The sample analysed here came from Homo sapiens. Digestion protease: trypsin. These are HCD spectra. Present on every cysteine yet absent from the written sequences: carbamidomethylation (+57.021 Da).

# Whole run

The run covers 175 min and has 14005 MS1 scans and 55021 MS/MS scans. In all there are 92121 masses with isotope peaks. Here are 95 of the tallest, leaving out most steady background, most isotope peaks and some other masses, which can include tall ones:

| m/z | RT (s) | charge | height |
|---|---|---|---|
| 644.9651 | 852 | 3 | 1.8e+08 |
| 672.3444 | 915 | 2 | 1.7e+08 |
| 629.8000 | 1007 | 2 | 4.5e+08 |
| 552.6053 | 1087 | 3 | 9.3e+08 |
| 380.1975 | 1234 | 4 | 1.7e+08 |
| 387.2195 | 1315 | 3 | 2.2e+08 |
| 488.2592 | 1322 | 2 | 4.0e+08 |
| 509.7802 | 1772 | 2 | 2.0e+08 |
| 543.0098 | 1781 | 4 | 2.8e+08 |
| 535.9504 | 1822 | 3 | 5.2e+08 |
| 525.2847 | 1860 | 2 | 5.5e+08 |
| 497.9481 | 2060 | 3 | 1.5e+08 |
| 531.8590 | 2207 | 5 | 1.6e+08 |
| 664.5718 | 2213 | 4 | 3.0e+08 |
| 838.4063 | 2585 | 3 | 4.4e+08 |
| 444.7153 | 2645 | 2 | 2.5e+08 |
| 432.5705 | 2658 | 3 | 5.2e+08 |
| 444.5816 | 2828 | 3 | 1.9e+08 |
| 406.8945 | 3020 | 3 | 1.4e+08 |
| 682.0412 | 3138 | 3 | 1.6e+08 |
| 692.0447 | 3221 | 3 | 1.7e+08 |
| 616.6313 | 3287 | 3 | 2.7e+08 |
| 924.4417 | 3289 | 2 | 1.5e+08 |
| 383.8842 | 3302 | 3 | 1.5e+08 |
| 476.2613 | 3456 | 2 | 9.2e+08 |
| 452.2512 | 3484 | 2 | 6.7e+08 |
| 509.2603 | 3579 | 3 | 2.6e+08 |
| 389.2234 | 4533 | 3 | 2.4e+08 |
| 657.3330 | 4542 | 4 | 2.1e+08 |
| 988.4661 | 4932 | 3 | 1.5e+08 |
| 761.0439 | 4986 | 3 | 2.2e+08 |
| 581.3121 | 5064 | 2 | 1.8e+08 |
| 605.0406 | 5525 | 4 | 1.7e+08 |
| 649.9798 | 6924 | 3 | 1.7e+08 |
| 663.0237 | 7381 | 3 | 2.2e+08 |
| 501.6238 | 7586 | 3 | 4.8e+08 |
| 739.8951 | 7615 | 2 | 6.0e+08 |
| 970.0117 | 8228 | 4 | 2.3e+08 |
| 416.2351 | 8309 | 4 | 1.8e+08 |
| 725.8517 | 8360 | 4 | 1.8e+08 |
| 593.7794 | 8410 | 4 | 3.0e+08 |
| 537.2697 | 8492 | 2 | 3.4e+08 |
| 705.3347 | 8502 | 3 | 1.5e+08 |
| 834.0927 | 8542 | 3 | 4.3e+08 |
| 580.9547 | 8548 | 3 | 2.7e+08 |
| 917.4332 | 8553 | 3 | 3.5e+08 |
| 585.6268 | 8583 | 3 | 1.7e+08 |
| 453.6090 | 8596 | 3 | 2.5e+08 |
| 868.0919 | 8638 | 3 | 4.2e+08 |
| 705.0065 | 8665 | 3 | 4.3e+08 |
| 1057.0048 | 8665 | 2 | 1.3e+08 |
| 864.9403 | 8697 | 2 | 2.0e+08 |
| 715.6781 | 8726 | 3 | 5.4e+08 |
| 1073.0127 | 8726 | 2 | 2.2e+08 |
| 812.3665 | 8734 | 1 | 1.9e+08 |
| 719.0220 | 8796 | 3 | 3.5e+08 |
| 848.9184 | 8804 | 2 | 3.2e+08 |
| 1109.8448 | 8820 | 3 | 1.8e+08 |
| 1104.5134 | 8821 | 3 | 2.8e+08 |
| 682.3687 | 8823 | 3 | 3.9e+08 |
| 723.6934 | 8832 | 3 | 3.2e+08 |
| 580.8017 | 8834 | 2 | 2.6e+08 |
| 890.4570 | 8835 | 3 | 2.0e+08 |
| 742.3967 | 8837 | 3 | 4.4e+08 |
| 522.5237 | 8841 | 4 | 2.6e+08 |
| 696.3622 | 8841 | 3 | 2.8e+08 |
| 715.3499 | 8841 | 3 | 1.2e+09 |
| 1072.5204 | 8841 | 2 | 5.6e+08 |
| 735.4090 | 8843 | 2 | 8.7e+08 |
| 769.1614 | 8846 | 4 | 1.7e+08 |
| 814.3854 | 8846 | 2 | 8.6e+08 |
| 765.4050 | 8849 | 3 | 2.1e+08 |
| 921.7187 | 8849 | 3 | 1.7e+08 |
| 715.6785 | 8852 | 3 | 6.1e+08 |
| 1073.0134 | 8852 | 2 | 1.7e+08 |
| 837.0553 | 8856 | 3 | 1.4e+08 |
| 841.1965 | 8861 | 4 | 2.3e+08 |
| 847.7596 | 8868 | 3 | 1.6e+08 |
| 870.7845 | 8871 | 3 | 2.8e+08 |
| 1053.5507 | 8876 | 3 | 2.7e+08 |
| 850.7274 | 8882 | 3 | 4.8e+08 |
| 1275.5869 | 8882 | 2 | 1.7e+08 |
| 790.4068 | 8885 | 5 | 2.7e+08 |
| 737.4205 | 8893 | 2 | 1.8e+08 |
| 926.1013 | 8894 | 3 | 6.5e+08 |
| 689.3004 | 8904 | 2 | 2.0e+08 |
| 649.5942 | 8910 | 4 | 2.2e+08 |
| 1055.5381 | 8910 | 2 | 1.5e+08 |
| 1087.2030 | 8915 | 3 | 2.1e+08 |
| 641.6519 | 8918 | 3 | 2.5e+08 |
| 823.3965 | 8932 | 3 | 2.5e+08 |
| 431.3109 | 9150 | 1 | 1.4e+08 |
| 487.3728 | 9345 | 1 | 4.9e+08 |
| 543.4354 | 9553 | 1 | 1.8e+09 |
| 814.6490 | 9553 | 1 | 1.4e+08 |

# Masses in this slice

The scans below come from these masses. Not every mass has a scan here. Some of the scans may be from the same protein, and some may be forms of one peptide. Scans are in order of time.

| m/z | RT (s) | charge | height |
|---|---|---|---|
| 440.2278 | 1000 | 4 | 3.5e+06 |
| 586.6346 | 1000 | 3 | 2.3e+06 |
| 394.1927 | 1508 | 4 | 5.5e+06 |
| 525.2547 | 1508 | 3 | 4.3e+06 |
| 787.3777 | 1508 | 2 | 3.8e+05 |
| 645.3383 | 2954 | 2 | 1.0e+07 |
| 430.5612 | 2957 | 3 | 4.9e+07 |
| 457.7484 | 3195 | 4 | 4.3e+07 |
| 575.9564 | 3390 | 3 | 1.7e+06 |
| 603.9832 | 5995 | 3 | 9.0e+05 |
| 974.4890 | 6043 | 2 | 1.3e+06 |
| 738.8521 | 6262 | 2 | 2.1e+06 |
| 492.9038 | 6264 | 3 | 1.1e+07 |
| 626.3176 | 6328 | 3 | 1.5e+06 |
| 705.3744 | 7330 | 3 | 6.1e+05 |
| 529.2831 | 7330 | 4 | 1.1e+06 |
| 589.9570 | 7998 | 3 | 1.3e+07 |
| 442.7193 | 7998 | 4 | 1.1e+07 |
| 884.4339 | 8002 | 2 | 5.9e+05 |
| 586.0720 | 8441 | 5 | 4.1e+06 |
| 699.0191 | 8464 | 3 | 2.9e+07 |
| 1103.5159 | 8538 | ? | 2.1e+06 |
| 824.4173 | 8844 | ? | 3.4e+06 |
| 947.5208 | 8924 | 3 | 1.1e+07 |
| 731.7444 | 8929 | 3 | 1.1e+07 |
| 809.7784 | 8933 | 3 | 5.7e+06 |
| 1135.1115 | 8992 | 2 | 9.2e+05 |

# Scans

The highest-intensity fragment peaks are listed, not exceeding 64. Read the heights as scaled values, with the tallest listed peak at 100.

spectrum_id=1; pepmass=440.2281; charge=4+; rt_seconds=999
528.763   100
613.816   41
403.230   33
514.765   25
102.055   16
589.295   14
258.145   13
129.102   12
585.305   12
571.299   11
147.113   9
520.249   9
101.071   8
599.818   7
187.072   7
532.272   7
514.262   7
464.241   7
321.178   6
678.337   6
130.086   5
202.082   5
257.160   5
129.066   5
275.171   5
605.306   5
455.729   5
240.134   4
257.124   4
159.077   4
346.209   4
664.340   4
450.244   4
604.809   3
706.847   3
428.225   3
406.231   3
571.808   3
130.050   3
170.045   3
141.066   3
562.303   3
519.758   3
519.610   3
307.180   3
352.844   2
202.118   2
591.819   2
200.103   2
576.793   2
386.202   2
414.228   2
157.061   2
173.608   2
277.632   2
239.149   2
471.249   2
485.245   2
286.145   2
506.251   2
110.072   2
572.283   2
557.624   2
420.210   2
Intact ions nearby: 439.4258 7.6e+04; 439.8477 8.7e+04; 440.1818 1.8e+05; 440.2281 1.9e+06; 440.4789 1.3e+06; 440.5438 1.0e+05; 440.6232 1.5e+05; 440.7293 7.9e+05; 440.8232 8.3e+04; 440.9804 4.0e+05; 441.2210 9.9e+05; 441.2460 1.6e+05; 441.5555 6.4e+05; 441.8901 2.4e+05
Assignments:
  147.113 y1+ +K
  275.171 y2+ +Q
  346.209 y3+ +A
  173.608 y3++
  403.230 y4+ +G
  202.118 y4++
  532.272 y5+ +E
  589.295 y6+ +G
  519.610 y14+++
  557.624 y15+++ +N
  202.082 b2+ +SN
  572.283 b5+ +VDR
  464.241 b8++ +RQA
  528.763 b9++ +E
  352.844 b9+++
  585.305 b10++ +I
  613.816 b11++ +G
  678.337 b12++ +E
  706.847 b13++ +G
  129.102 y1-H2O+
  130.086 y1-NH3+
  257.160 y2-H2O+
  258.145 y2-NH3+
  386.202 y4-NH3+
  514.262 y5-H2O+
  286.145 y6-H2O++
  420.210 b7-NH3++
  455.729 b8-NH3++
  519.758 b9-H2O++
  520.249 b9-NH3++
  576.793 b10-NH3++
  604.809 b11-H2O++
  605.306 b11-NH3++
  129.066 internal GA
  159.077 internal GE-CO
  187.072 internal GE
  200.103 internal QA
  257.124 internal GAQ
  485.245 internal NVDR
  101.071 imm Q
  102.055 imm E
Best hit: SNVDRRQAEIGEGAQK - near certain, 99%
Source protein: a variant or close relative of MAP kinase-activating death domain protein (MADD, Q8WXG6)

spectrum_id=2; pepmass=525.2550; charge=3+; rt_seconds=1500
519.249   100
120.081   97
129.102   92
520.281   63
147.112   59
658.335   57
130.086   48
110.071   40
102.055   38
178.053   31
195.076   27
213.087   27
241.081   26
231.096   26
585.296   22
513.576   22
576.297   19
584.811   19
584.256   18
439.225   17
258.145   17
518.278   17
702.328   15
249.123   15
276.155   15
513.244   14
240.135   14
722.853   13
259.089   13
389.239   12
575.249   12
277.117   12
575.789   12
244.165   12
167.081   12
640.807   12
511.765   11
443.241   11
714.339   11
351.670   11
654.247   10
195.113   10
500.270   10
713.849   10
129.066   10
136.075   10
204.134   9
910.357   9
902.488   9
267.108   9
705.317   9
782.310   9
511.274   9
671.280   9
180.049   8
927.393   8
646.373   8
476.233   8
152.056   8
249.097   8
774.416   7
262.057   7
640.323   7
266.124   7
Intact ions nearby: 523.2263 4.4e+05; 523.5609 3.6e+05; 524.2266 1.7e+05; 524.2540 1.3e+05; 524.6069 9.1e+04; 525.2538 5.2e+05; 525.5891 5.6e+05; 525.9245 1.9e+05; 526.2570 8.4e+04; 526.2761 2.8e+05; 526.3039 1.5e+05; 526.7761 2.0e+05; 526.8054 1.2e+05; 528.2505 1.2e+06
Assignments:
  147.112 y1+ +K
  276.155 y2+ +E
  389.239 y3+ +L
  518.278 y4+ +E
  646.373 y5+ +K
  902.488 y7+ +QQ
  520.281 y8++ +H
  584.811 y9++ +E
  658.335 y10++ +F
  439.225 y10+++
  722.853 y11++ +E
  259.089 b2+ +EE
  714.339 b11++
  129.102 y1-H2O+
  130.086 y1-NH3+
  258.145 y2-H2O+
  500.270 y4-H2O+
  443.241 y7-NH3++
  511.274 y8-H2O++
  511.765 y8-NH3++
  575.789 y9-H2O++
  576.297 y9-NH3++
  713.849 y11-H2O++
  241.081 b2-H2O+
  654.247 b5-H2O+
  782.310 b6-H2O+
  910.357 b7-H2O+
  584.256 b9-H2O++
  640.807 b10-H2O++
  705.317 b11-H2O++
  102.055 a1+
  231.096 a2+
  519.249 parent-H2O+++
  249.097 internal EH-H2O
  249.123 internal EF-CO
  266.124 internal HQ
  267.108 internal EH
  277.117 internal EF
  110.071 imm H
  120.081 imm F
Best hit: EEFEHQQKELEK - near certain, 99%
Source protein: Heat shock cognate 71 kDa protein (HSPA8, P11142)

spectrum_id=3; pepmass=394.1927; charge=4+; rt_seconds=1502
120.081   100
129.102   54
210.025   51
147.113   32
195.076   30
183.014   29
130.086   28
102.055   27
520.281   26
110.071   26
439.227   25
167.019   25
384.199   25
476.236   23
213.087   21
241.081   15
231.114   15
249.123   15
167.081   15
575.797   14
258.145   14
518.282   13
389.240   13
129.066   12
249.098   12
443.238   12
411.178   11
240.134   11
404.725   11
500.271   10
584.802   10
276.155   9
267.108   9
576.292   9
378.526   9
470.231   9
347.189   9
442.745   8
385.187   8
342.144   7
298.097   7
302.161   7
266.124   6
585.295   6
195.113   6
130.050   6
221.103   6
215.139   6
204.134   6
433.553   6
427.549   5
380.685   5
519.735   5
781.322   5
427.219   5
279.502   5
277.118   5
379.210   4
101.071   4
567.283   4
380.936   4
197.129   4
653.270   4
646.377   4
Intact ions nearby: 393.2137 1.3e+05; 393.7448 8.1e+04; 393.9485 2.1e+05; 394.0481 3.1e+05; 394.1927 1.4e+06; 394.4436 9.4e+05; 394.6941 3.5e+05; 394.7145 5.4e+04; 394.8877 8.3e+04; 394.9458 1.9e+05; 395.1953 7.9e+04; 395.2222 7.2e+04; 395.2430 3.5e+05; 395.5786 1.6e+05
The same neutral mass as scan 2, in a different charge state and at about the same time. The peaks in common include scan 2's y1+, y2+, y3+, y4+, y5+, y8++, y9++ and y10+++.
Assignments:
  147.113 y1+ +K
  276.155 y2+ +E
  389.240 y3+ +L
  518.282 y4+ +E
  646.377 y5+ +K
  520.281 y8++ +HQQ
  347.189 y8+++
  584.802 y9++ +E
  439.227 y10+++ +F
  129.102 y1-H2O+
  130.086 y1-NH3+
  258.145 y2-H2O+
  500.271 y4-H2O+
  379.210 y6-NH3++
  442.745 y7-H2O++
  443.238 y7-NH3++
  575.797 y9-H2O++
  576.292 y9-NH3++
  241.081 b2-H2O+
  519.735 b8-H2O++
  102.055 a1+
  249.098 internal EH-H2O
  249.123 internal EF-CO
  266.124 internal HQ
  267.108 internal EH
  277.118 internal EF
  101.071 imm Q
  110.071 imm H
  120.081 imm F
Best hit: EEFEHQQKELEK - near certain, 99%
Source protein: Heat shock cognate 71 kDa protein (HSPA8, P11142)

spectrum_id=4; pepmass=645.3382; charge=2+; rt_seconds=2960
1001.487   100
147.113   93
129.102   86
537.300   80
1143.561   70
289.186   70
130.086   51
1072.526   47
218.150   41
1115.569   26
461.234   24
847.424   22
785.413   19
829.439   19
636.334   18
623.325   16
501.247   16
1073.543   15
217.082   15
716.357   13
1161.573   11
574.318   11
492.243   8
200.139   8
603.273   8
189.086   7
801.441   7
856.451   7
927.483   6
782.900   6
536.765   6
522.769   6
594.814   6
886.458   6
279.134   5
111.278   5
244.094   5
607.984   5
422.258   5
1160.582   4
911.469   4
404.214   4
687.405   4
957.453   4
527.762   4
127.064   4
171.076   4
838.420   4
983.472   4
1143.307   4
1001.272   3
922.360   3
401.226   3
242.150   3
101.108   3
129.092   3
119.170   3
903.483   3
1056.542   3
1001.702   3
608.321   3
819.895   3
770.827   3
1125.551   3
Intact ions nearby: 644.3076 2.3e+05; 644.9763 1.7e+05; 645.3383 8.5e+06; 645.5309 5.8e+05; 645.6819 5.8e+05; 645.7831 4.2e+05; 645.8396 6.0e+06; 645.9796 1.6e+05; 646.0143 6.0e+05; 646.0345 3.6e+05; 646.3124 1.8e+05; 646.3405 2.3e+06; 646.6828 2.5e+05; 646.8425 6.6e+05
Assignments:
  147.113 y1+ +K
  218.150 y2+ +A
  289.186 y3+ +A
  404.214 y4+ +D
  461.234 y5+ +G
  574.318 y6+ +I
  687.405 y7+ +L
  422.258 y8++ +R
  537.300 y10++ +TE
  594.814 y11++ +D
  217.082 b2+ +TD
  603.273 b5+ +TER
  716.357 b6+ +L
  829.439 b7+ +I
  886.458 b8+ +G
  1001.487 b9+ +D
  501.247 b9++
  1072.526 b10+ +A
  536.765 b10++
  1143.561 b11+ +A
  129.102 y1-H2O+
  130.086 y1-NH3+
  200.139 y2-H2O+
  983.472 b9-H2O+
  492.243 b9-H2O++
  527.762 b10-H2O++
  1125.551 b11-H2O+
  189.086 a2+
  801.441 a7+
  1115.569 a11+
  636.334 parent-H2O++
  244.094 internal GDA
  101.108 imm K
Best hit: TDTERLIGDAAK - near certain, 99%
Source protein: Heat shock cognate 71 kDa protein (HSPA8, P11142) (or a close relative)

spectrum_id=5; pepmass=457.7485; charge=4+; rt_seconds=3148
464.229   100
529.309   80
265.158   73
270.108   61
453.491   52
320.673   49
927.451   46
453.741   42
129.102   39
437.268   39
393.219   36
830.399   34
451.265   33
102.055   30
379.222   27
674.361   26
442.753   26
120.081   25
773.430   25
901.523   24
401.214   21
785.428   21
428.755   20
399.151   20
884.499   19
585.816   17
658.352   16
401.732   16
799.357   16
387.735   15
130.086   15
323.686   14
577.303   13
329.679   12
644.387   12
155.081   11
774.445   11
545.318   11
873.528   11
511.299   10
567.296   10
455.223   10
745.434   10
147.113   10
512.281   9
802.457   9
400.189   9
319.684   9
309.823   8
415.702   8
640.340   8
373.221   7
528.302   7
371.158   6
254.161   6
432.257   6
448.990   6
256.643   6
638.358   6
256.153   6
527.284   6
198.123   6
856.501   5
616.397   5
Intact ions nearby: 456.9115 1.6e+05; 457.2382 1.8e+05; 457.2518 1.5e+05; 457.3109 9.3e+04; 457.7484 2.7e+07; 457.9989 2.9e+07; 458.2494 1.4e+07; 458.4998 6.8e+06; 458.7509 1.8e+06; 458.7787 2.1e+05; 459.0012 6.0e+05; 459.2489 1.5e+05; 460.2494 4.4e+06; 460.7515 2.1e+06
Assignments:
  147.113 y1+ +K
  545.318 y5+
  674.361 y6+ +E
  802.457 y7+ +K
  401.732 y7++
  901.523 y8+ +V
  451.265 y8++
  129.102 y1-H2O+
  130.086 y1-NH3+
  785.428 y7-NH3+
  393.219 y7-NH3++
  884.499 y8-NH3+
  442.753 y8-NH3++
  453.491 parent-NH3++++
  453.741 parent-NH3++++ 13C
Best hit: IPDEIIDMVKEEVVAK - very likely, 90%
Source protein: U6 snRNA-associated Sm-like protein LSm4 (LSM4, Q9Y4Z0)

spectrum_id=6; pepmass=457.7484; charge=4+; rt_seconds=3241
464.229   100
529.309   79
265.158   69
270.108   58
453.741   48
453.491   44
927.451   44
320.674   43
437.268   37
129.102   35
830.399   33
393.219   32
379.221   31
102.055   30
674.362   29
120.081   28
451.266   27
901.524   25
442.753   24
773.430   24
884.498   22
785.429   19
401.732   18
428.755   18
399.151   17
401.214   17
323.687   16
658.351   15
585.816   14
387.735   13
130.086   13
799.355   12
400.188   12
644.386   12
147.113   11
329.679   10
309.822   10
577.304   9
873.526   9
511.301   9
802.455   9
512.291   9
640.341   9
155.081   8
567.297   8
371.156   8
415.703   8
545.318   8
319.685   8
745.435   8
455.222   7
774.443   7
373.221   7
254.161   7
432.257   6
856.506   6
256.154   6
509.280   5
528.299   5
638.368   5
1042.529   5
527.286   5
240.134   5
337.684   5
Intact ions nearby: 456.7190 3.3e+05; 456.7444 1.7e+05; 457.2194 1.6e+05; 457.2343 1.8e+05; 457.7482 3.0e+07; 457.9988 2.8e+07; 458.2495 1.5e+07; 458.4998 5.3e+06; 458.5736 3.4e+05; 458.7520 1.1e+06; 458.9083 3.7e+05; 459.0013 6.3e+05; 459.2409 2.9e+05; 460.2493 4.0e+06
Same precursor as scan 5, but 2 min later. The peaks in common include scan 5's y1+, y5+, y6+, y7+, y7++, y8+ and y8++.
Assignments:
  147.113 y1+ +K
  545.318 y5+
  674.362 y6+ +E
  337.684 y6++
  802.455 y7+ +K
  401.732 y7++
  901.524 y8+ +V
  451.266 y8++
  927.451 b8+
  129.102 y1-H2O+
  130.086 y1-NH3+
  528.299 y5-NH3+
  785.429 y7-NH3+
  393.219 y7-NH3++
  884.498 y8-NH3+
  442.753 y8-NH3++
  453.491 parent-NH3++++
  102.055 imm E
  453.741 parent-NH3++++ 13C
Best hit: IPDEIIDMVKEEVVAK - very likely, 90%
Source protein: U6 snRNA-associated Sm-like protein LSm4 (LSM4, Q9Y4Z0)

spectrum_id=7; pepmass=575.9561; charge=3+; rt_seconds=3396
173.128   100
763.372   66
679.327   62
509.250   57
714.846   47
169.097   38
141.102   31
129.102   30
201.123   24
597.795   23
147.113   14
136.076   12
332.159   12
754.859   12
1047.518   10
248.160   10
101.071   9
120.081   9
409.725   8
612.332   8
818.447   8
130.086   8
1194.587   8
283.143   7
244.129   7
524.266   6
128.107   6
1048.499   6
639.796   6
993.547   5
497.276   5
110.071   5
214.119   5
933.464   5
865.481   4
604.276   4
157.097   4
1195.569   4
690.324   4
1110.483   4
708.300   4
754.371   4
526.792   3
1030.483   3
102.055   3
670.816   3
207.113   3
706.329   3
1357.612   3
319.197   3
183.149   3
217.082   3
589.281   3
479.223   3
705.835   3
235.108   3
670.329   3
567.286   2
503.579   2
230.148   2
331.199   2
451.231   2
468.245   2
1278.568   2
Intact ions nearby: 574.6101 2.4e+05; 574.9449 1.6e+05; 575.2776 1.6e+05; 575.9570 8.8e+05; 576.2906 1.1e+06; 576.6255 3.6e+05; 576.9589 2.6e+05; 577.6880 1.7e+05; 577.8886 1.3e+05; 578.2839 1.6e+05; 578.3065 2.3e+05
Assignments:
  147.113 y1+ +K
  248.160 y2+ +T
  319.197 y3+ +A
  818.447 y7+
  409.725 y7++
  1047.518 y9+ +ND
  524.266 y9++
  1194.587 y10+ +F
  597.795 y10++
  679.327 y11++ +Y
  714.846 y12++ +A
  763.372 y13++ +P
  509.250 y13+++
  201.123 b2+ +TV
  129.102 y1-H2O+
  130.086 y1-NH3+
  230.148 y2-H2O+
  1030.483 y9-NH3+
  589.281 y10-NH3++
  670.816 y11-NH3++
  705.835 y12-H2O++
  706.329 y12-NH3++
  754.371 y13-H2O++
  754.859 y13-NH3++
  173.128 a2+
  141.102 internal PA-CO
  169.097 internal PA
  207.113 internal AY-CO
  235.108 internal AY
  332.159 internal PAY
  708.300 internal PAYFND
  101.071 imm Q
  120.081 imm F
  136.076 imm Y
Best hit: TVPAYFNDSQRQATK - near certain, 99%
Source protein: Heat shock cognate 71 kDa protein (HSPA8, P11142) (or a close relative)

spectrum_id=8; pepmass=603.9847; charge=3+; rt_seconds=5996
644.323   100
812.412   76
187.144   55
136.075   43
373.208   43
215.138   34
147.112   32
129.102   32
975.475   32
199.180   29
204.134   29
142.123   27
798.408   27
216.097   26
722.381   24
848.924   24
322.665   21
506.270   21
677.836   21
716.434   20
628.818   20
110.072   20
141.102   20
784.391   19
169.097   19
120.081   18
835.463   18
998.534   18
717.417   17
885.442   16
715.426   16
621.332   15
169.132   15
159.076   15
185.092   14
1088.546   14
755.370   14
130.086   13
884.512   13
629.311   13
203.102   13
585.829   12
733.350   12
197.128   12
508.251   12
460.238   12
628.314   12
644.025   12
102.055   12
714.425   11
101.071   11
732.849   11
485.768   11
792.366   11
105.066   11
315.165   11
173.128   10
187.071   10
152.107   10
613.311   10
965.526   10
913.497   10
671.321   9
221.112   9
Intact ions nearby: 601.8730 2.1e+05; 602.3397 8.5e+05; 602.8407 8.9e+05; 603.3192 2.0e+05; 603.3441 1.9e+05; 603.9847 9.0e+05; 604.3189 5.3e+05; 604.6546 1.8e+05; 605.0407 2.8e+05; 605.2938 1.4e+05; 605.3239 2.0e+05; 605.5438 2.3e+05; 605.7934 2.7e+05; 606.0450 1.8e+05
Assignments:
  147.112 y1+ +K
  373.208 y3+ +PE
  460.238 y4+ +S
  644.323 y6+ +PS
  322.665 y6++
  812.412 y8+ +PA
  975.475 y9+ +Y
  1088.546 y10+ +L
  613.311 y11++ +H
  677.836 y12++ +E
  798.408 y14++ +IQ
  848.924 y15++ +T
  215.138 b2+ +LT
  722.381 b6+
  835.463 b7+ +L
  998.534 b8+ +Y
  129.102 y1-H2O+
  130.086 y1-NH3+
  732.849 y13-H2O++
  733.350 y13-NH3++
  197.128 b2-H2O+
  187.144 a2+
  141.102 internal PA-CO
  169.097 internal PA
  185.092 internal PS
  508.251 internal IQEH
  101.071 imm Q
  102.055 imm E
  110.072 imm H
  136.075 imm Y
Best hit: LTIQEHLYPAPSSPEK - near certain, 99%
Source protein: Protein FAM171A1 (FAM171A1, Q5VUB5)

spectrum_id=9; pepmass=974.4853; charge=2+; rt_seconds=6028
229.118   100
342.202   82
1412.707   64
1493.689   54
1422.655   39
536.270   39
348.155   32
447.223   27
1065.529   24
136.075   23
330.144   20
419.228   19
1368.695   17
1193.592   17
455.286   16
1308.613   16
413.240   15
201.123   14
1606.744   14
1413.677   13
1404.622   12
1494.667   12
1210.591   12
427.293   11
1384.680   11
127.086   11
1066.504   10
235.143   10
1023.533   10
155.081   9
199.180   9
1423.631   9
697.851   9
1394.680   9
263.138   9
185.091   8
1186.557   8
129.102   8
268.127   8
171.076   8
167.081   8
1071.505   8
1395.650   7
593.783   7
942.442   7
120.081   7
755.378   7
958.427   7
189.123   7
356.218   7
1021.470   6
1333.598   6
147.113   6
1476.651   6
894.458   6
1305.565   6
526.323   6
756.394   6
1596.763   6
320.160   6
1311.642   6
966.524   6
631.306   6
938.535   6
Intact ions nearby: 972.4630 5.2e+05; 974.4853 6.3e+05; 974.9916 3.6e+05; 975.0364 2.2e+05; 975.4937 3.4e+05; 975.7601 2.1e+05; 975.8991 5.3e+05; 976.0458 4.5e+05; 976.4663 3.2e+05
Assignments:
  189.123 y2+ +VA
  536.270 y5+ +PSY
  894.458 y8+ +RTT
  1065.529 y10+ +GN
  1193.592 y11+ +Q
  1308.613 y12+ +D
  1422.655 y13+ +N
  1493.689 y14+ +A
  229.118 b2+ +VE
  342.202 b3+ +I
  455.286 b4+ +I
  526.323 b5+ +A
  1412.707 b13+
  697.851 b13-H2O++
  201.123 a2+
  427.293 a4+
  167.081 internal PS-H2O
  185.091 internal PS
  235.143 internal YV-CO
  263.138 internal YV
  330.144 internal PSY-H2O
  348.155 internal PSY
  356.218 internal EII
  447.223 internal PSYV
  136.075 imm Y
Best hit: VEIIANDQGNRTTPSYVA - likely, 75%; alternatively VEILANDQGNRTTPSYVA - long shot, 25%
The sequence fits with Ile and with Leu.
Source protein: Heat shock cognate 71 kDa protein (HSPA8, P11142) (or a close relative)

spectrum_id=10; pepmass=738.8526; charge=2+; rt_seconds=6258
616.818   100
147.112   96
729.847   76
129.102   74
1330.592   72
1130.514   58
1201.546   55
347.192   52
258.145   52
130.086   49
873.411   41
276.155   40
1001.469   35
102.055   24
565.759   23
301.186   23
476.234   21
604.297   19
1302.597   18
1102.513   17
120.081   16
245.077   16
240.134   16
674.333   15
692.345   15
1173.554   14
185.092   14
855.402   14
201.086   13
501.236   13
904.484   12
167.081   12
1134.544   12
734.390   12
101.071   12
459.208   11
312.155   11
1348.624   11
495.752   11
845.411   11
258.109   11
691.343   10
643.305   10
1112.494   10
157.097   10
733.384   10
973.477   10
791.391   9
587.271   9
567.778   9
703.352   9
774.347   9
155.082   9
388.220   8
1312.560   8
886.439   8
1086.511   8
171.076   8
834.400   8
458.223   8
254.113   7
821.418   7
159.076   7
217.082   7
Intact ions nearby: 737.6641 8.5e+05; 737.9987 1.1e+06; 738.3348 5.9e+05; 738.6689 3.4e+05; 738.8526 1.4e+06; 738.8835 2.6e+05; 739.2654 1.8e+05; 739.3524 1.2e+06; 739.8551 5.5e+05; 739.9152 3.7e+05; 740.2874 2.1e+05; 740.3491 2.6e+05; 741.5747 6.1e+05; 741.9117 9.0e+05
Assignments:
  147.112 y1+ +K
  276.155 y2+ +E
  347.192 y3+ +A
  476.234 y4+ +E
  604.297 y5+ +Q
  834.400 y7+ +MV
  495.752 y8++ +R
  616.818 y10++ +IE
  674.333 y11++ +D
  245.077 b2+ +ED
  643.305 b5+ +IER
  774.347 b6+ +M
  873.411 b7+ +V
  1001.469 b8+ +Q
  501.236 b8++
  1130.514 b9+ +E
  565.759 b9++
  1201.546 b10+ +A
  1330.592 b11+ +E
  129.102 y1-H2O+
  130.086 y1-NH3+
  258.145 y2-H2O+
  458.223 y4-H2O+
  459.208 y4-NH3+
  587.271 y5-NH3+
  973.477 y8-NH3+
  1102.513 y9-NH3+
  855.402 b7-H2O+
  1112.494 b9-H2O+
  102.055 a1+
  217.082 a2+
  845.411 a7+
  1173.554 a10+
  1302.597 a11+
  729.847 parent-H2O++
  201.086 internal EA
  258.109 internal QE
  101.071 imm Q
Best hit: EDIERMVQEAEK - near certain, 99%
Source protein: Heat shock cognate 71 kDa protein (HSPA8, P11142)

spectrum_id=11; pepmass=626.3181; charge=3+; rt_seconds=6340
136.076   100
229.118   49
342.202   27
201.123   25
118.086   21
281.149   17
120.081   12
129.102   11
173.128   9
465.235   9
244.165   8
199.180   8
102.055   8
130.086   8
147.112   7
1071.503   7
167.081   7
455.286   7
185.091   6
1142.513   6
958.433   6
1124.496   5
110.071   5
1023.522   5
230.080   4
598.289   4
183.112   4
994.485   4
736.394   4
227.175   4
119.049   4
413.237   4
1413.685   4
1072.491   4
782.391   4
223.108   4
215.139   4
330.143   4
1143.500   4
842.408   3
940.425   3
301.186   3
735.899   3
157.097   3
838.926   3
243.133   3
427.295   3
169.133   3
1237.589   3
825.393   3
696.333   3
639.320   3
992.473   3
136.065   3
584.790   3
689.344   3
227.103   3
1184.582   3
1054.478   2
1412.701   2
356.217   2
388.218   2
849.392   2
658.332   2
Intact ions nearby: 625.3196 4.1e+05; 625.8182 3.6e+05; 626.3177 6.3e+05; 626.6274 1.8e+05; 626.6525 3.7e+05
Assignments:
  118.086 y1+ +V
  281.149 y2+ +Y
  465.235 y4+ +PS
  994.485 y9+
  1237.589 y11+ +DQ
  229.118 b2+ +VE
  342.202 b3+ +I
  455.286 b4+ +I
  1412.701 b13+
  201.123 a2+
  157.097 internal PS-CO
  167.081 internal PS-H2O
  185.091 internal PS
  199.180 internal II-CO
  215.139 internal EI-CO
  227.175 internal II
  243.133 internal EI
  356.217 internal EII
  102.055 imm E
  136.076 imm Y
Best hit: VEIIANDQGNRTTPSYV - likely, 75%; alternatively VEILANDQGNRTTPSYV - long shot, 25%
The sequence fits with Ile and with Leu.
Source protein: Heat shock cognate 71 kDa protein (HSPA8, P11142) (or a close relative)

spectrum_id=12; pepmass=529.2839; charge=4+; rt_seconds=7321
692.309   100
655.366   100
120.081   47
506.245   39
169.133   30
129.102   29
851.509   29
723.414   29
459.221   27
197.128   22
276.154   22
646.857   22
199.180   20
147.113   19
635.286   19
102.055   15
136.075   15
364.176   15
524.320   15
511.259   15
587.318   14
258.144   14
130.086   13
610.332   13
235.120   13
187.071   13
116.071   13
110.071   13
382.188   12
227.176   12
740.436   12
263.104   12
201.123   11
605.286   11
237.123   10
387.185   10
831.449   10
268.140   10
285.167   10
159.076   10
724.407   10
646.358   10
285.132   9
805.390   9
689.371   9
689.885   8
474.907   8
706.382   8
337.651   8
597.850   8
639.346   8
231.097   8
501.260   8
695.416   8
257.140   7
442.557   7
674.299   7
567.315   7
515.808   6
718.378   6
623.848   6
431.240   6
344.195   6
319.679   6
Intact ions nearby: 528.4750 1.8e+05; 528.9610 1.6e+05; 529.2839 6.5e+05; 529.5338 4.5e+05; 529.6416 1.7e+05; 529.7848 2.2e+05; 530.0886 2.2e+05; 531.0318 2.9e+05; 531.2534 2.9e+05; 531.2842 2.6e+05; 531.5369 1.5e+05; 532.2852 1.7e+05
Assignments:
  147.113 y1+ +K
  276.154 y2+ +E
  506.245 y4+ +TE
  635.286 y5+ +E
  692.309 y6+ +G
  805.390 y7+ +L
  285.167 b2+ +QR
  511.259 b4+ +PE
  610.332 b5+ +V
  723.414 b6+ +I
  851.509 b7+ +K
  524.320 b9++ +PV
  597.850 b10++ +F
  655.366 b11++ +D
  129.102 y1-H2O+
  130.086 y1-NH3+
  258.144 y2-H2O+
  387.185 y3-H2O+
  674.299 y6-H2O+
  337.651 y6-H2O++
  268.140 b2-NH3+
  706.382 b6-NH3+
  515.808 b9-NH3++
  646.358 b11-H2O++
  646.857 b11-NH3++
  695.416 a6+
  159.076 internal GE-CO
  169.133 internal PV-CO
  187.071 internal GE
  197.128 internal PV
  231.097 internal ET
  263.104 internal FD
  344.195 internal PVF
  459.221 internal PVFD
  102.055 imm E
  120.081 imm F
Best hit: QRPEVIKPVFDLGETEEK - near certain, 99%
Source protein: MAP kinase-activating death domain protein (MADD, Q8WXG6)

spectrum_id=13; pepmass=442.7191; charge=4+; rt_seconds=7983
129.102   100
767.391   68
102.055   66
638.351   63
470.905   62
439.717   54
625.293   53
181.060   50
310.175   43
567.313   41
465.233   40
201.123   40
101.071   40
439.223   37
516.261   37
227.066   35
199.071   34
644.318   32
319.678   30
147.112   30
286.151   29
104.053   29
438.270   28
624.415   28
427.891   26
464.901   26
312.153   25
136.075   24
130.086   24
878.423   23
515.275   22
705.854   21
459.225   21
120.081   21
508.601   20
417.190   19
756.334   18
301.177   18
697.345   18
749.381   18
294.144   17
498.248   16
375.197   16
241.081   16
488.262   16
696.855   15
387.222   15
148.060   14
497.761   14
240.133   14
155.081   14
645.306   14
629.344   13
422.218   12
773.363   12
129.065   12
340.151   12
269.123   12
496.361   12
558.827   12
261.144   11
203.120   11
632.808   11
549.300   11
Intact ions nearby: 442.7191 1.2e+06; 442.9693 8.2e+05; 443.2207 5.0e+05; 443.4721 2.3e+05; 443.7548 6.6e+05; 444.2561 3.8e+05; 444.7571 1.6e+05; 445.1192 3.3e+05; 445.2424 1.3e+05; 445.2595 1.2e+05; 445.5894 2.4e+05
Compared with scan 10, this peptide measures about 291.16 Da heavier. The peaks in common include that scan's y1+. Shifted by that mass: scan 10's y2+ to 567.313 (y4+ here), y3+ to 638.351 (y5+ here), y4+ to 767.391 (y6+ here).
Assignments:
  147.112 y1+ +K
  310.175 y2+ +Y
  438.270 y3+ +K
  567.313 y4+ +E
  638.351 y5+ +A
  319.678 y5++
  767.391 y6+ +E
  497.761 y8++ +VQ
  427.891 y10+++ +RM
  705.854 y11++ +E
  470.905 y11+++
  508.601 y12+++ +I
  129.102 y1-H2O+
  130.086 y1-NH3+
  549.300 y4-H2O+
  749.381 y6-H2O+
  375.197 y6-H2O++
  878.423 y7-NH3+
  439.223 y7-H2O++
  439.717 y7-NH3++
  696.855 y11-H2O++
  697.345 y11-NH3++
  227.066 b2-H2O+
  340.151 b3-H2O+
  625.293 b5-H2O+
  756.334 b6-H2O+
  102.055 a1+
  286.151 internal ER
  417.190 internal ERM
  515.275 internal RMVQ
  516.261 internal ERMV
  101.071 imm Q
  104.053 imm M
  136.075 imm Y
Best hit: EDIERMVQEAEKYK - near certain, 99%
Source protein: Heat shock cognate 71 kDa protein (HSPA8, P11142)

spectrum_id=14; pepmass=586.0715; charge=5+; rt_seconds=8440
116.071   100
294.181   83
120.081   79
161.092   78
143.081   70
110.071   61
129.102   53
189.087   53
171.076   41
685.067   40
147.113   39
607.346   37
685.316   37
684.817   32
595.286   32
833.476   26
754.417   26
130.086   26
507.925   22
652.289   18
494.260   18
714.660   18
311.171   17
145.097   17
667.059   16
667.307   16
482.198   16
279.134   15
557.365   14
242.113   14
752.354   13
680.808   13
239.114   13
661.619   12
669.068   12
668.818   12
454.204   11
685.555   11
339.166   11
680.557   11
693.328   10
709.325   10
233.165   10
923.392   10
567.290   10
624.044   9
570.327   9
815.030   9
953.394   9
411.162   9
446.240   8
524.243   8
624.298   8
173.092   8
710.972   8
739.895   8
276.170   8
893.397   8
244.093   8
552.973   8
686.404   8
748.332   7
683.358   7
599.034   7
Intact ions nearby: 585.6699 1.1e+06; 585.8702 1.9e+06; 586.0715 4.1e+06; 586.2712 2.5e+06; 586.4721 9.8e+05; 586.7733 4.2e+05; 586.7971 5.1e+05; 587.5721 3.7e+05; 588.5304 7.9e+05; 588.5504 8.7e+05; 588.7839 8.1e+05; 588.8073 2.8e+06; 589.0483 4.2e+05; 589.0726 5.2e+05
Assignments:
  147.113 y1+ +K
  294.181 y2+ +F
  494.260 y4+ +AE
  607.346 y5+ +I
  754.417 y6+ +F
  446.240 y7++ +H
  507.925 y12+++
  595.286 y14+++ +FD
  714.660 y18+++
  752.354 y19+++ +L
  189.087 b2+ +ST
  129.102 y1-H2O+
  130.086 y1-NH3+
  276.170 y2-H2O+
  171.076 b2-H2O+
  242.113 b3-H2O+
  161.092 a2+
  145.097 internal TA-CO
  173.092 internal TA
  239.114 internal TH
  244.093 internal AGD
  411.162 internal GDTH
  110.071 imm H
  120.081 imm F
Best hit: STAGDTHLGGEDFDNRM(+15.99)VNHFIAEFK isolated at M+2 - very likely, 85%
Source protein: Heat shock cognate 71 kDa protein (HSPA8, P11142)

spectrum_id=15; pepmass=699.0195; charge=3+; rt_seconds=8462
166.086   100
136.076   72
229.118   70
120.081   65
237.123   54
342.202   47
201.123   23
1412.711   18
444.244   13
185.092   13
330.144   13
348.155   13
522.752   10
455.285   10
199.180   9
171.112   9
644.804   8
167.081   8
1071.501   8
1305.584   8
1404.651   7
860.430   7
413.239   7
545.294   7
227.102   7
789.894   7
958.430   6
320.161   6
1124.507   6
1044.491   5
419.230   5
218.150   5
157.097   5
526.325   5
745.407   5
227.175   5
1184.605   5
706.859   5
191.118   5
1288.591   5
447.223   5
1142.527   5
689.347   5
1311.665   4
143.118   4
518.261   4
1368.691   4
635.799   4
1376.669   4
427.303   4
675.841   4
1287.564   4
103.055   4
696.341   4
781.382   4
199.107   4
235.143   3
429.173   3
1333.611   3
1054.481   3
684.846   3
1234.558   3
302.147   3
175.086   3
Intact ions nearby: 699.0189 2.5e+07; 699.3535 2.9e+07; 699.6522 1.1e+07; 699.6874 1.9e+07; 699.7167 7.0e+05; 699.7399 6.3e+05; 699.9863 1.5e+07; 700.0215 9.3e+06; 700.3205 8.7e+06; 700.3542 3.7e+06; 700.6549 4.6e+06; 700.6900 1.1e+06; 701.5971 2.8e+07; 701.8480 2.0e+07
Assignments:
  166.086 y1+ +F
  237.123 y2+ +A
  229.118 b2+ +VE
  342.202 b3+ +I
  455.285 b4+ +I
  526.325 b5+ +A
  1311.665 b12+
  1412.711 b13+ +T
  706.859 b13++
  789.894 b15-H2O++
  201.123 a2+
  143.118 internal VA-CO
  157.097 internal PS-CO
  167.081 internal PS-H2O
  171.112 internal VA
  185.092 internal PS
  199.107 internal TP
  199.180 internal II-CO
  227.175 internal II
  330.144 internal PSY-H2O
  348.155 internal PSY
  429.173 internal ANDQ
  447.223 internal PSYV
  518.261 internal PSYVA
  120.081 imm F
  136.076 imm Y
Best hit: VEIIANDQGNRTTPSYVAF - likely, 70%; alternatively VEILANDQGNRTTPSYVAF - long shot, 20%
The sequence fits with Ile and with Leu.
Source protein: Heat shock cognate 71 kDa protein (HSPA8, P11142) (or a close relative)

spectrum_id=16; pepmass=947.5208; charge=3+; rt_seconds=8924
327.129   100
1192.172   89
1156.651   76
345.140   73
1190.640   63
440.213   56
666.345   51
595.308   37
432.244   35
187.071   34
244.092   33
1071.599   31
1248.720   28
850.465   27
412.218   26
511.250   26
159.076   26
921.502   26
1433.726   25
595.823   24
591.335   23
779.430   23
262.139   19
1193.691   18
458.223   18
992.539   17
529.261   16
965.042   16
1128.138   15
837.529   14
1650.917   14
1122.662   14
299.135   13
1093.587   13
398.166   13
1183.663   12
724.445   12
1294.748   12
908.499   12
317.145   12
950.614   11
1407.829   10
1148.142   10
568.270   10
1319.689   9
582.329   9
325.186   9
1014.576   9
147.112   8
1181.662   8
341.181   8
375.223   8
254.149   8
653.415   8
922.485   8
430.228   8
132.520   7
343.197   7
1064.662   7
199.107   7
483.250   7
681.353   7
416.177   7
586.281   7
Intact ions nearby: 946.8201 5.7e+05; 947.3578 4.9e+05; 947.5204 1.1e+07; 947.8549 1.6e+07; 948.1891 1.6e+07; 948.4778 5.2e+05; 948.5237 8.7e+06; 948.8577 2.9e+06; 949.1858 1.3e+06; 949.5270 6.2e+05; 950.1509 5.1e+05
Assignments:
  147.112 y1+ +K
  262.139 y2+ +D
  375.223 y3+ +L
  432.244 y4+ +G
  595.308 y5+ +Y
  666.345 y6+ +A
  779.430 y7+ +I
  850.465 y8+ +A
  921.502 y9+ +A
  992.539 y10+ +A
  1093.587 y11+ +T
  1190.640 y12+ +P
  595.823 y12++
  1319.689 y13+ +E
  1433.726 y14+ +N
  908.499 y17++ +RII
  965.042 y18++ +L
  1014.576 y19++ +V
  1071.599 y20++ +N
  1128.138 y21++ +L
  1156.651 y22++ +G
  1192.172 y23++ +A
  1248.720 y24++ +I
  187.071 b2+ +DA
  244.092 b3+ +G
  345.140 b4+ +T
  458.223 b5+ +I
  529.261 b6+ +A
  586.281 b7+ +G
  1181.662 b12+
  591.335 b12++
  1294.748 b13+ +I
  1407.829 b14+ +I
  1650.917 b16+ +NE
  1148.142 y22-NH3++
  1183.663 y23-NH3++
  327.129 b4-H2O+
  440.213 b5-H2O+
  511.250 b6-H2O+
  568.270 b7-H2O+
  681.353 b8-H2O+
  582.329 b12-H2O++
  159.076 a2+
  317.145 a4+
  430.228 a5+
  199.107 internal PT
  341.181 internal PTAA
  343.197 internal AGTI
  412.218 internal PTAAA
Best hit: DAGTIAGLNVLRIINEPTAAAIAYGLDK - near certain, 99%
Source protein: Heat shock cognate 71 kDa protein (HSPA8, P11142)

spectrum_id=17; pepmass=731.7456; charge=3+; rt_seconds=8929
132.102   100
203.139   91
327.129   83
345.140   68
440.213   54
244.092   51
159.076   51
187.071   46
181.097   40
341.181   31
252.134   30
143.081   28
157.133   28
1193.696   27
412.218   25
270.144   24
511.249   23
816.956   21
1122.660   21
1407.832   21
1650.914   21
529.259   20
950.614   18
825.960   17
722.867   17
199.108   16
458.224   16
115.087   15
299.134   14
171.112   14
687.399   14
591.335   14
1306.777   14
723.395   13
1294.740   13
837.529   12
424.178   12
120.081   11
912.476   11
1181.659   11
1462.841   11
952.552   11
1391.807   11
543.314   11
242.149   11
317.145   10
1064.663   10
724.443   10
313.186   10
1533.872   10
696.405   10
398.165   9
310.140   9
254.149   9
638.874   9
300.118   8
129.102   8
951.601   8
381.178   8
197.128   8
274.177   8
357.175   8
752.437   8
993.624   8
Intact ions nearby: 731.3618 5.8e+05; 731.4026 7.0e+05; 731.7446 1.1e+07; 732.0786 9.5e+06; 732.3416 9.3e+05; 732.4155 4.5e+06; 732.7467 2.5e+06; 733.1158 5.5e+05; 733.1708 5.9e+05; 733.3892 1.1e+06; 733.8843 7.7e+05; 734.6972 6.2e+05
Against scan 16, this peptide measures about 647.33 Da lighter. Shared peaks include that scan's b4+, b5+, b6+, b12+, b12++, b13+, b14+ and b16+. Shifted by that mass: scan 16's y7+ to 132.102 (y1+ here), y8+ to 203.139 (y2+ here), y9+ to 274.177 (y3+ here), y12+ to 543.314 (y6+ here).
Assignments:
  132.102 y1+ +I
  203.139 y2+ +A
  274.177 y3+ +A
  543.314 y6+ +PTA
  187.071 b2+ +DA
  244.092 b3+ +G
  345.140 b4+ +T
  458.224 b5+ +I
  529.259 b6+ +A
  912.476 b10+
  1181.659 b12+ +LR
  591.335 b12++
  1294.740 b13+ +I
  1407.832 b14+ +I
  1650.914 b16+ +NE
  825.960 b16++
  327.129 b4-H2O+
  440.213 b5-H2O+
  511.249 b6-H2O+
  638.874 b13-H2O++
  752.437 b15-H2O++
  816.956 b16-H2O++
  159.076 a2+
  317.145 a4+
  115.087 internal AA-CO
  143.081 internal AA
  171.112 internal GL
  181.097 internal PT-H2O
  199.108 internal PT
  242.149 internal IAG
  252.134 internal PTA-H2O
  270.144 internal PTA
  341.181 internal PTAA
  357.175 internal INE
  412.218 internal PTAAA
Best hit: DAGTIAGLNVLRIINEPTAAAI - near certain, 99%
Source protein: Heat shock cognate 71 kDa protein (HSPA8, P11142)

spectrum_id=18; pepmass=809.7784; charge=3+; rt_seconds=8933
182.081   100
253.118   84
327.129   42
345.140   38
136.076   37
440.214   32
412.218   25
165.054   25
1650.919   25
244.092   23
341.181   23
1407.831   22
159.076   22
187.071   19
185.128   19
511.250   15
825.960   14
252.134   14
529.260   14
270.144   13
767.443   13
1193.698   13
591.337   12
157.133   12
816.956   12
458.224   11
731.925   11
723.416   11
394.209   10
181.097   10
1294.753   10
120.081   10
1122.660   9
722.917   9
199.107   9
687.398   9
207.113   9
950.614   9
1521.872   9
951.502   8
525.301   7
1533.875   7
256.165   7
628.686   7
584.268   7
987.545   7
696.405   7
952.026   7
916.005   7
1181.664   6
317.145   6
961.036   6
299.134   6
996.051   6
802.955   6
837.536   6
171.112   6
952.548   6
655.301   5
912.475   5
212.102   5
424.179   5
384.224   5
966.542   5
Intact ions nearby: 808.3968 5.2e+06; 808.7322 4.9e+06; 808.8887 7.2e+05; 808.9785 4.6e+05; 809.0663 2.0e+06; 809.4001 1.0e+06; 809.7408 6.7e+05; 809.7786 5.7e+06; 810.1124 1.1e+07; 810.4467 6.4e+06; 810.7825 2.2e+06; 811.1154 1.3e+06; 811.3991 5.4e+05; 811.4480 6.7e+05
Relative to scan 17, the neutral mass is about 234.10 Da heavier. Shared peaks include scan 17's b6+, b10+, b12+, b12++, b13+, b14+, b16+ and b16++.
Assignments:
  182.081 y1+ +Y
  253.118 y2+ +A
  187.071 b2+ +DA
  244.092 b3+ +G
  345.140 b4+ +T
  458.224 b5+ +I
  529.260 b6+ +A
  912.475 b10+
  1181.664 b12+ +LR
  591.337 b12++
  1294.753 b13+ +I
  1407.831 b14+ +I
  1521.872 b15+ +N
  1650.919 b16+ +E
  825.960 b16++
  996.051 b20++
  327.129 b4-H2O+
  440.214 b5-H2O+
  511.250 b6-H2O+
  816.956 b16-H2O++
  916.005 b18-H2O++
  159.076 a2+
  317.145 a4+
  157.133 internal IA-CO
  171.112 internal GL
  181.097 internal PT-H2O
  185.128 internal IA
  199.107 internal PT
  252.134 internal PTA-H2O
  256.165 internal AAI
  270.144 internal PTA
  341.181 internal PTAA
  384.224 internal GLNV
  412.218 internal PTAAA
  525.301 internal PTAAAI
  136.076 imm Y
Best hit: DAGTIAGLNVLRIINEPTAAAIAY - near certain, 99%
Source protein: Heat shock cognate 71 kDa protein (HSPA8, P11142)

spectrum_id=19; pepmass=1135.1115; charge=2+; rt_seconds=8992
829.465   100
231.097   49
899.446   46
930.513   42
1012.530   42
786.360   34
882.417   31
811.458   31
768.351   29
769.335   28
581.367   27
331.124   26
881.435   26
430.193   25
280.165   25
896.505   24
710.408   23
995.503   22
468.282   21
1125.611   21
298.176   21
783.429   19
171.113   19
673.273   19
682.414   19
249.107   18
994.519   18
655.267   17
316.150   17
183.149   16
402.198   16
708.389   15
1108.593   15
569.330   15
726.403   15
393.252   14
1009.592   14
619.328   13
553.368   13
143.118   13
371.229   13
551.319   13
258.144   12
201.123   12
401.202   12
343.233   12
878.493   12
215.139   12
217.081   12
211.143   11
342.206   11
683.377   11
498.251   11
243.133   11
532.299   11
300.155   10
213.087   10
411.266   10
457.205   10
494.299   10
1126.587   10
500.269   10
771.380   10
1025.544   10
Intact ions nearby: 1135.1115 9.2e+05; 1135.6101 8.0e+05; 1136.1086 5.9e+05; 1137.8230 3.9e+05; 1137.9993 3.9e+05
Assignments:
  249.107 y2+ +ET
  532.299 y5+ +LGI
  619.328 y6+ +S
  829.465 y8+ +PL
  930.513 y9+ +T
  217.081 b2+ +SE
  331.124 b3+ +N
  430.193 b4+ +V
  673.273 b6+ +QD
  786.360 b7+ +L
  899.446 b8+ +L
  1012.530 b9+ +L
  1125.611 b10+ +L
  231.097 y2-H2O+
  401.202 y4-H2O+
  811.458 y8-H2O+
  655.267 b6-H2O+
  768.351 b7-H2O+
  769.335 b7-NH3+
  881.435 b8-H2O+
  882.417 b8-NH3+
  994.519 b9-H2O+
  995.503 b9-NH3+
  1108.593 b10-NH3+
  402.198 a4+
  1126.587 parent-NH3++
  143.118 internal LG-CO
  171.113 internal LG
  183.149 internal PL-CO
  201.123 internal VT
  211.143 internal PL
  215.139 internal IE-CO
  243.133 internal IE
  258.144 internal SLG
  280.165 internal VTP-H2O
  298.176 internal VTP
  300.155 internal GIE
  316.150 internal DVT
  371.229 internal LSLG
  457.205 internal NVQD
  468.282 internal PLSLG
  581.367 internal PLSLGI
Best hit: SENVQDLLLLDVTPLSLGIET - near certain, 99%
Source protein: Heat shock cognate 71 kDa protein (HSPA8, P11142) (or a close relative)

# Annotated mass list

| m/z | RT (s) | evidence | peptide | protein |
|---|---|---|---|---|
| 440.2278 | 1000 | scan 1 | SNVDRRQAEIGEGAQK | a variant or close relative of MADD |
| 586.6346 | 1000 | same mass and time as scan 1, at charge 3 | SNVDRRQAEIGEGAQK | a variant or close relative of MADD |
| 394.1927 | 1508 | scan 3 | EEFEHQQKELEK | HSPA8 |
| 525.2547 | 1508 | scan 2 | EEFEHQQKELEK | HSPA8 |
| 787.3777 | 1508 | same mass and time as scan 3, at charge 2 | EEFEHQQKELEK | HSPA8 |
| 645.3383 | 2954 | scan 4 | TDTERLIGDAAK | HSPA8 (or a close relative) |
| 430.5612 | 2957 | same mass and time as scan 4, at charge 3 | TDTERLIGDAAK | HSPA8 (or a close relative) |
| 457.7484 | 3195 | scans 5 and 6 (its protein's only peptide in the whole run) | IPDEIIDMVKEEVVAK | LSM4 (rests on one peptide) |
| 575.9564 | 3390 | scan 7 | TVPAYFNDSQRQATK | HSPA8 (or a close relative) |
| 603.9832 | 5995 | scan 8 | LTIQEHLYPAPSSPEK | FAM171A1 |
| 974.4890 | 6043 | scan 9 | VEIIANDQGNRTTPSYVA (I or L uncertain) | HSPA8 (or a close relative) |
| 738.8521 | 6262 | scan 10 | EDIERMVQEAEK | HSPA8 |
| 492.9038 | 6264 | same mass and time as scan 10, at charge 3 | EDIERMVQEAEK | HSPA8 |
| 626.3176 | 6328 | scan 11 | VEIIANDQGNRTTPSYV (I or L uncertain) | HSPA8 (or a close relative) |
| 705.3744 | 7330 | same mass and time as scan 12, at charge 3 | QRPEVIKPVFDLGETEEK | MADD |
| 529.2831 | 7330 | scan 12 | QRPEVIKPVFDLGETEEK | MADD |
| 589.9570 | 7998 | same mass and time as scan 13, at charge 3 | EDIERMVQEAEKYK | HSPA8 |
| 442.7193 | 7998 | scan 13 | EDIERMVQEAEKYK | HSPA8 |
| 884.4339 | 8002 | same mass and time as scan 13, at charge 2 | EDIERMVQEAEKYK | HSPA8 |
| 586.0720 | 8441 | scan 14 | STAGDTHLGGEDFDNRM(+15.99)VNHFIAEFK isolated at M+2 | HSPA8 |
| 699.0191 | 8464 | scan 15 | VEIIANDQGNRTTPSYVAF (I or L uncertain) | HSPA8 (or a close relative) |
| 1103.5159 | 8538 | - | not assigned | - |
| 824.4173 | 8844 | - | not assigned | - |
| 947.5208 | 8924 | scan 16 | DAGTIAGLNVLRIINEPTAAAIAYGLDK | HSPA8 |
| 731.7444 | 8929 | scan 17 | DAGTIAGLNVLRIINEPTAAAI | HSPA8 |
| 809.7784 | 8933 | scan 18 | DAGTIAGLNVLRIINEPTAAAIAY | HSPA8 |
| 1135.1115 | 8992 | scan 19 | SENVQDLLLLDVTPLSLGIET | HSPA8 (or a close relative) |

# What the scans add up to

- Scans 1 and 12: 2 peptides of MAP kinase-activating death domain protein (MADD, Q8WXG6) or of its close relatives.
- Scans 2, 3, 4, 7, 9, 10, 11, 13, 14, 15, 16, 17, 18 and 19: 13 peptides of Heat shock cognate 71 kDa protein (HSPA8, P11142). These scans cover residues 26-56, 145-187, 221-246, 385-405, 513-526 and 590-601 of its 646 residues. 6 of the peptides could also come from a close relative.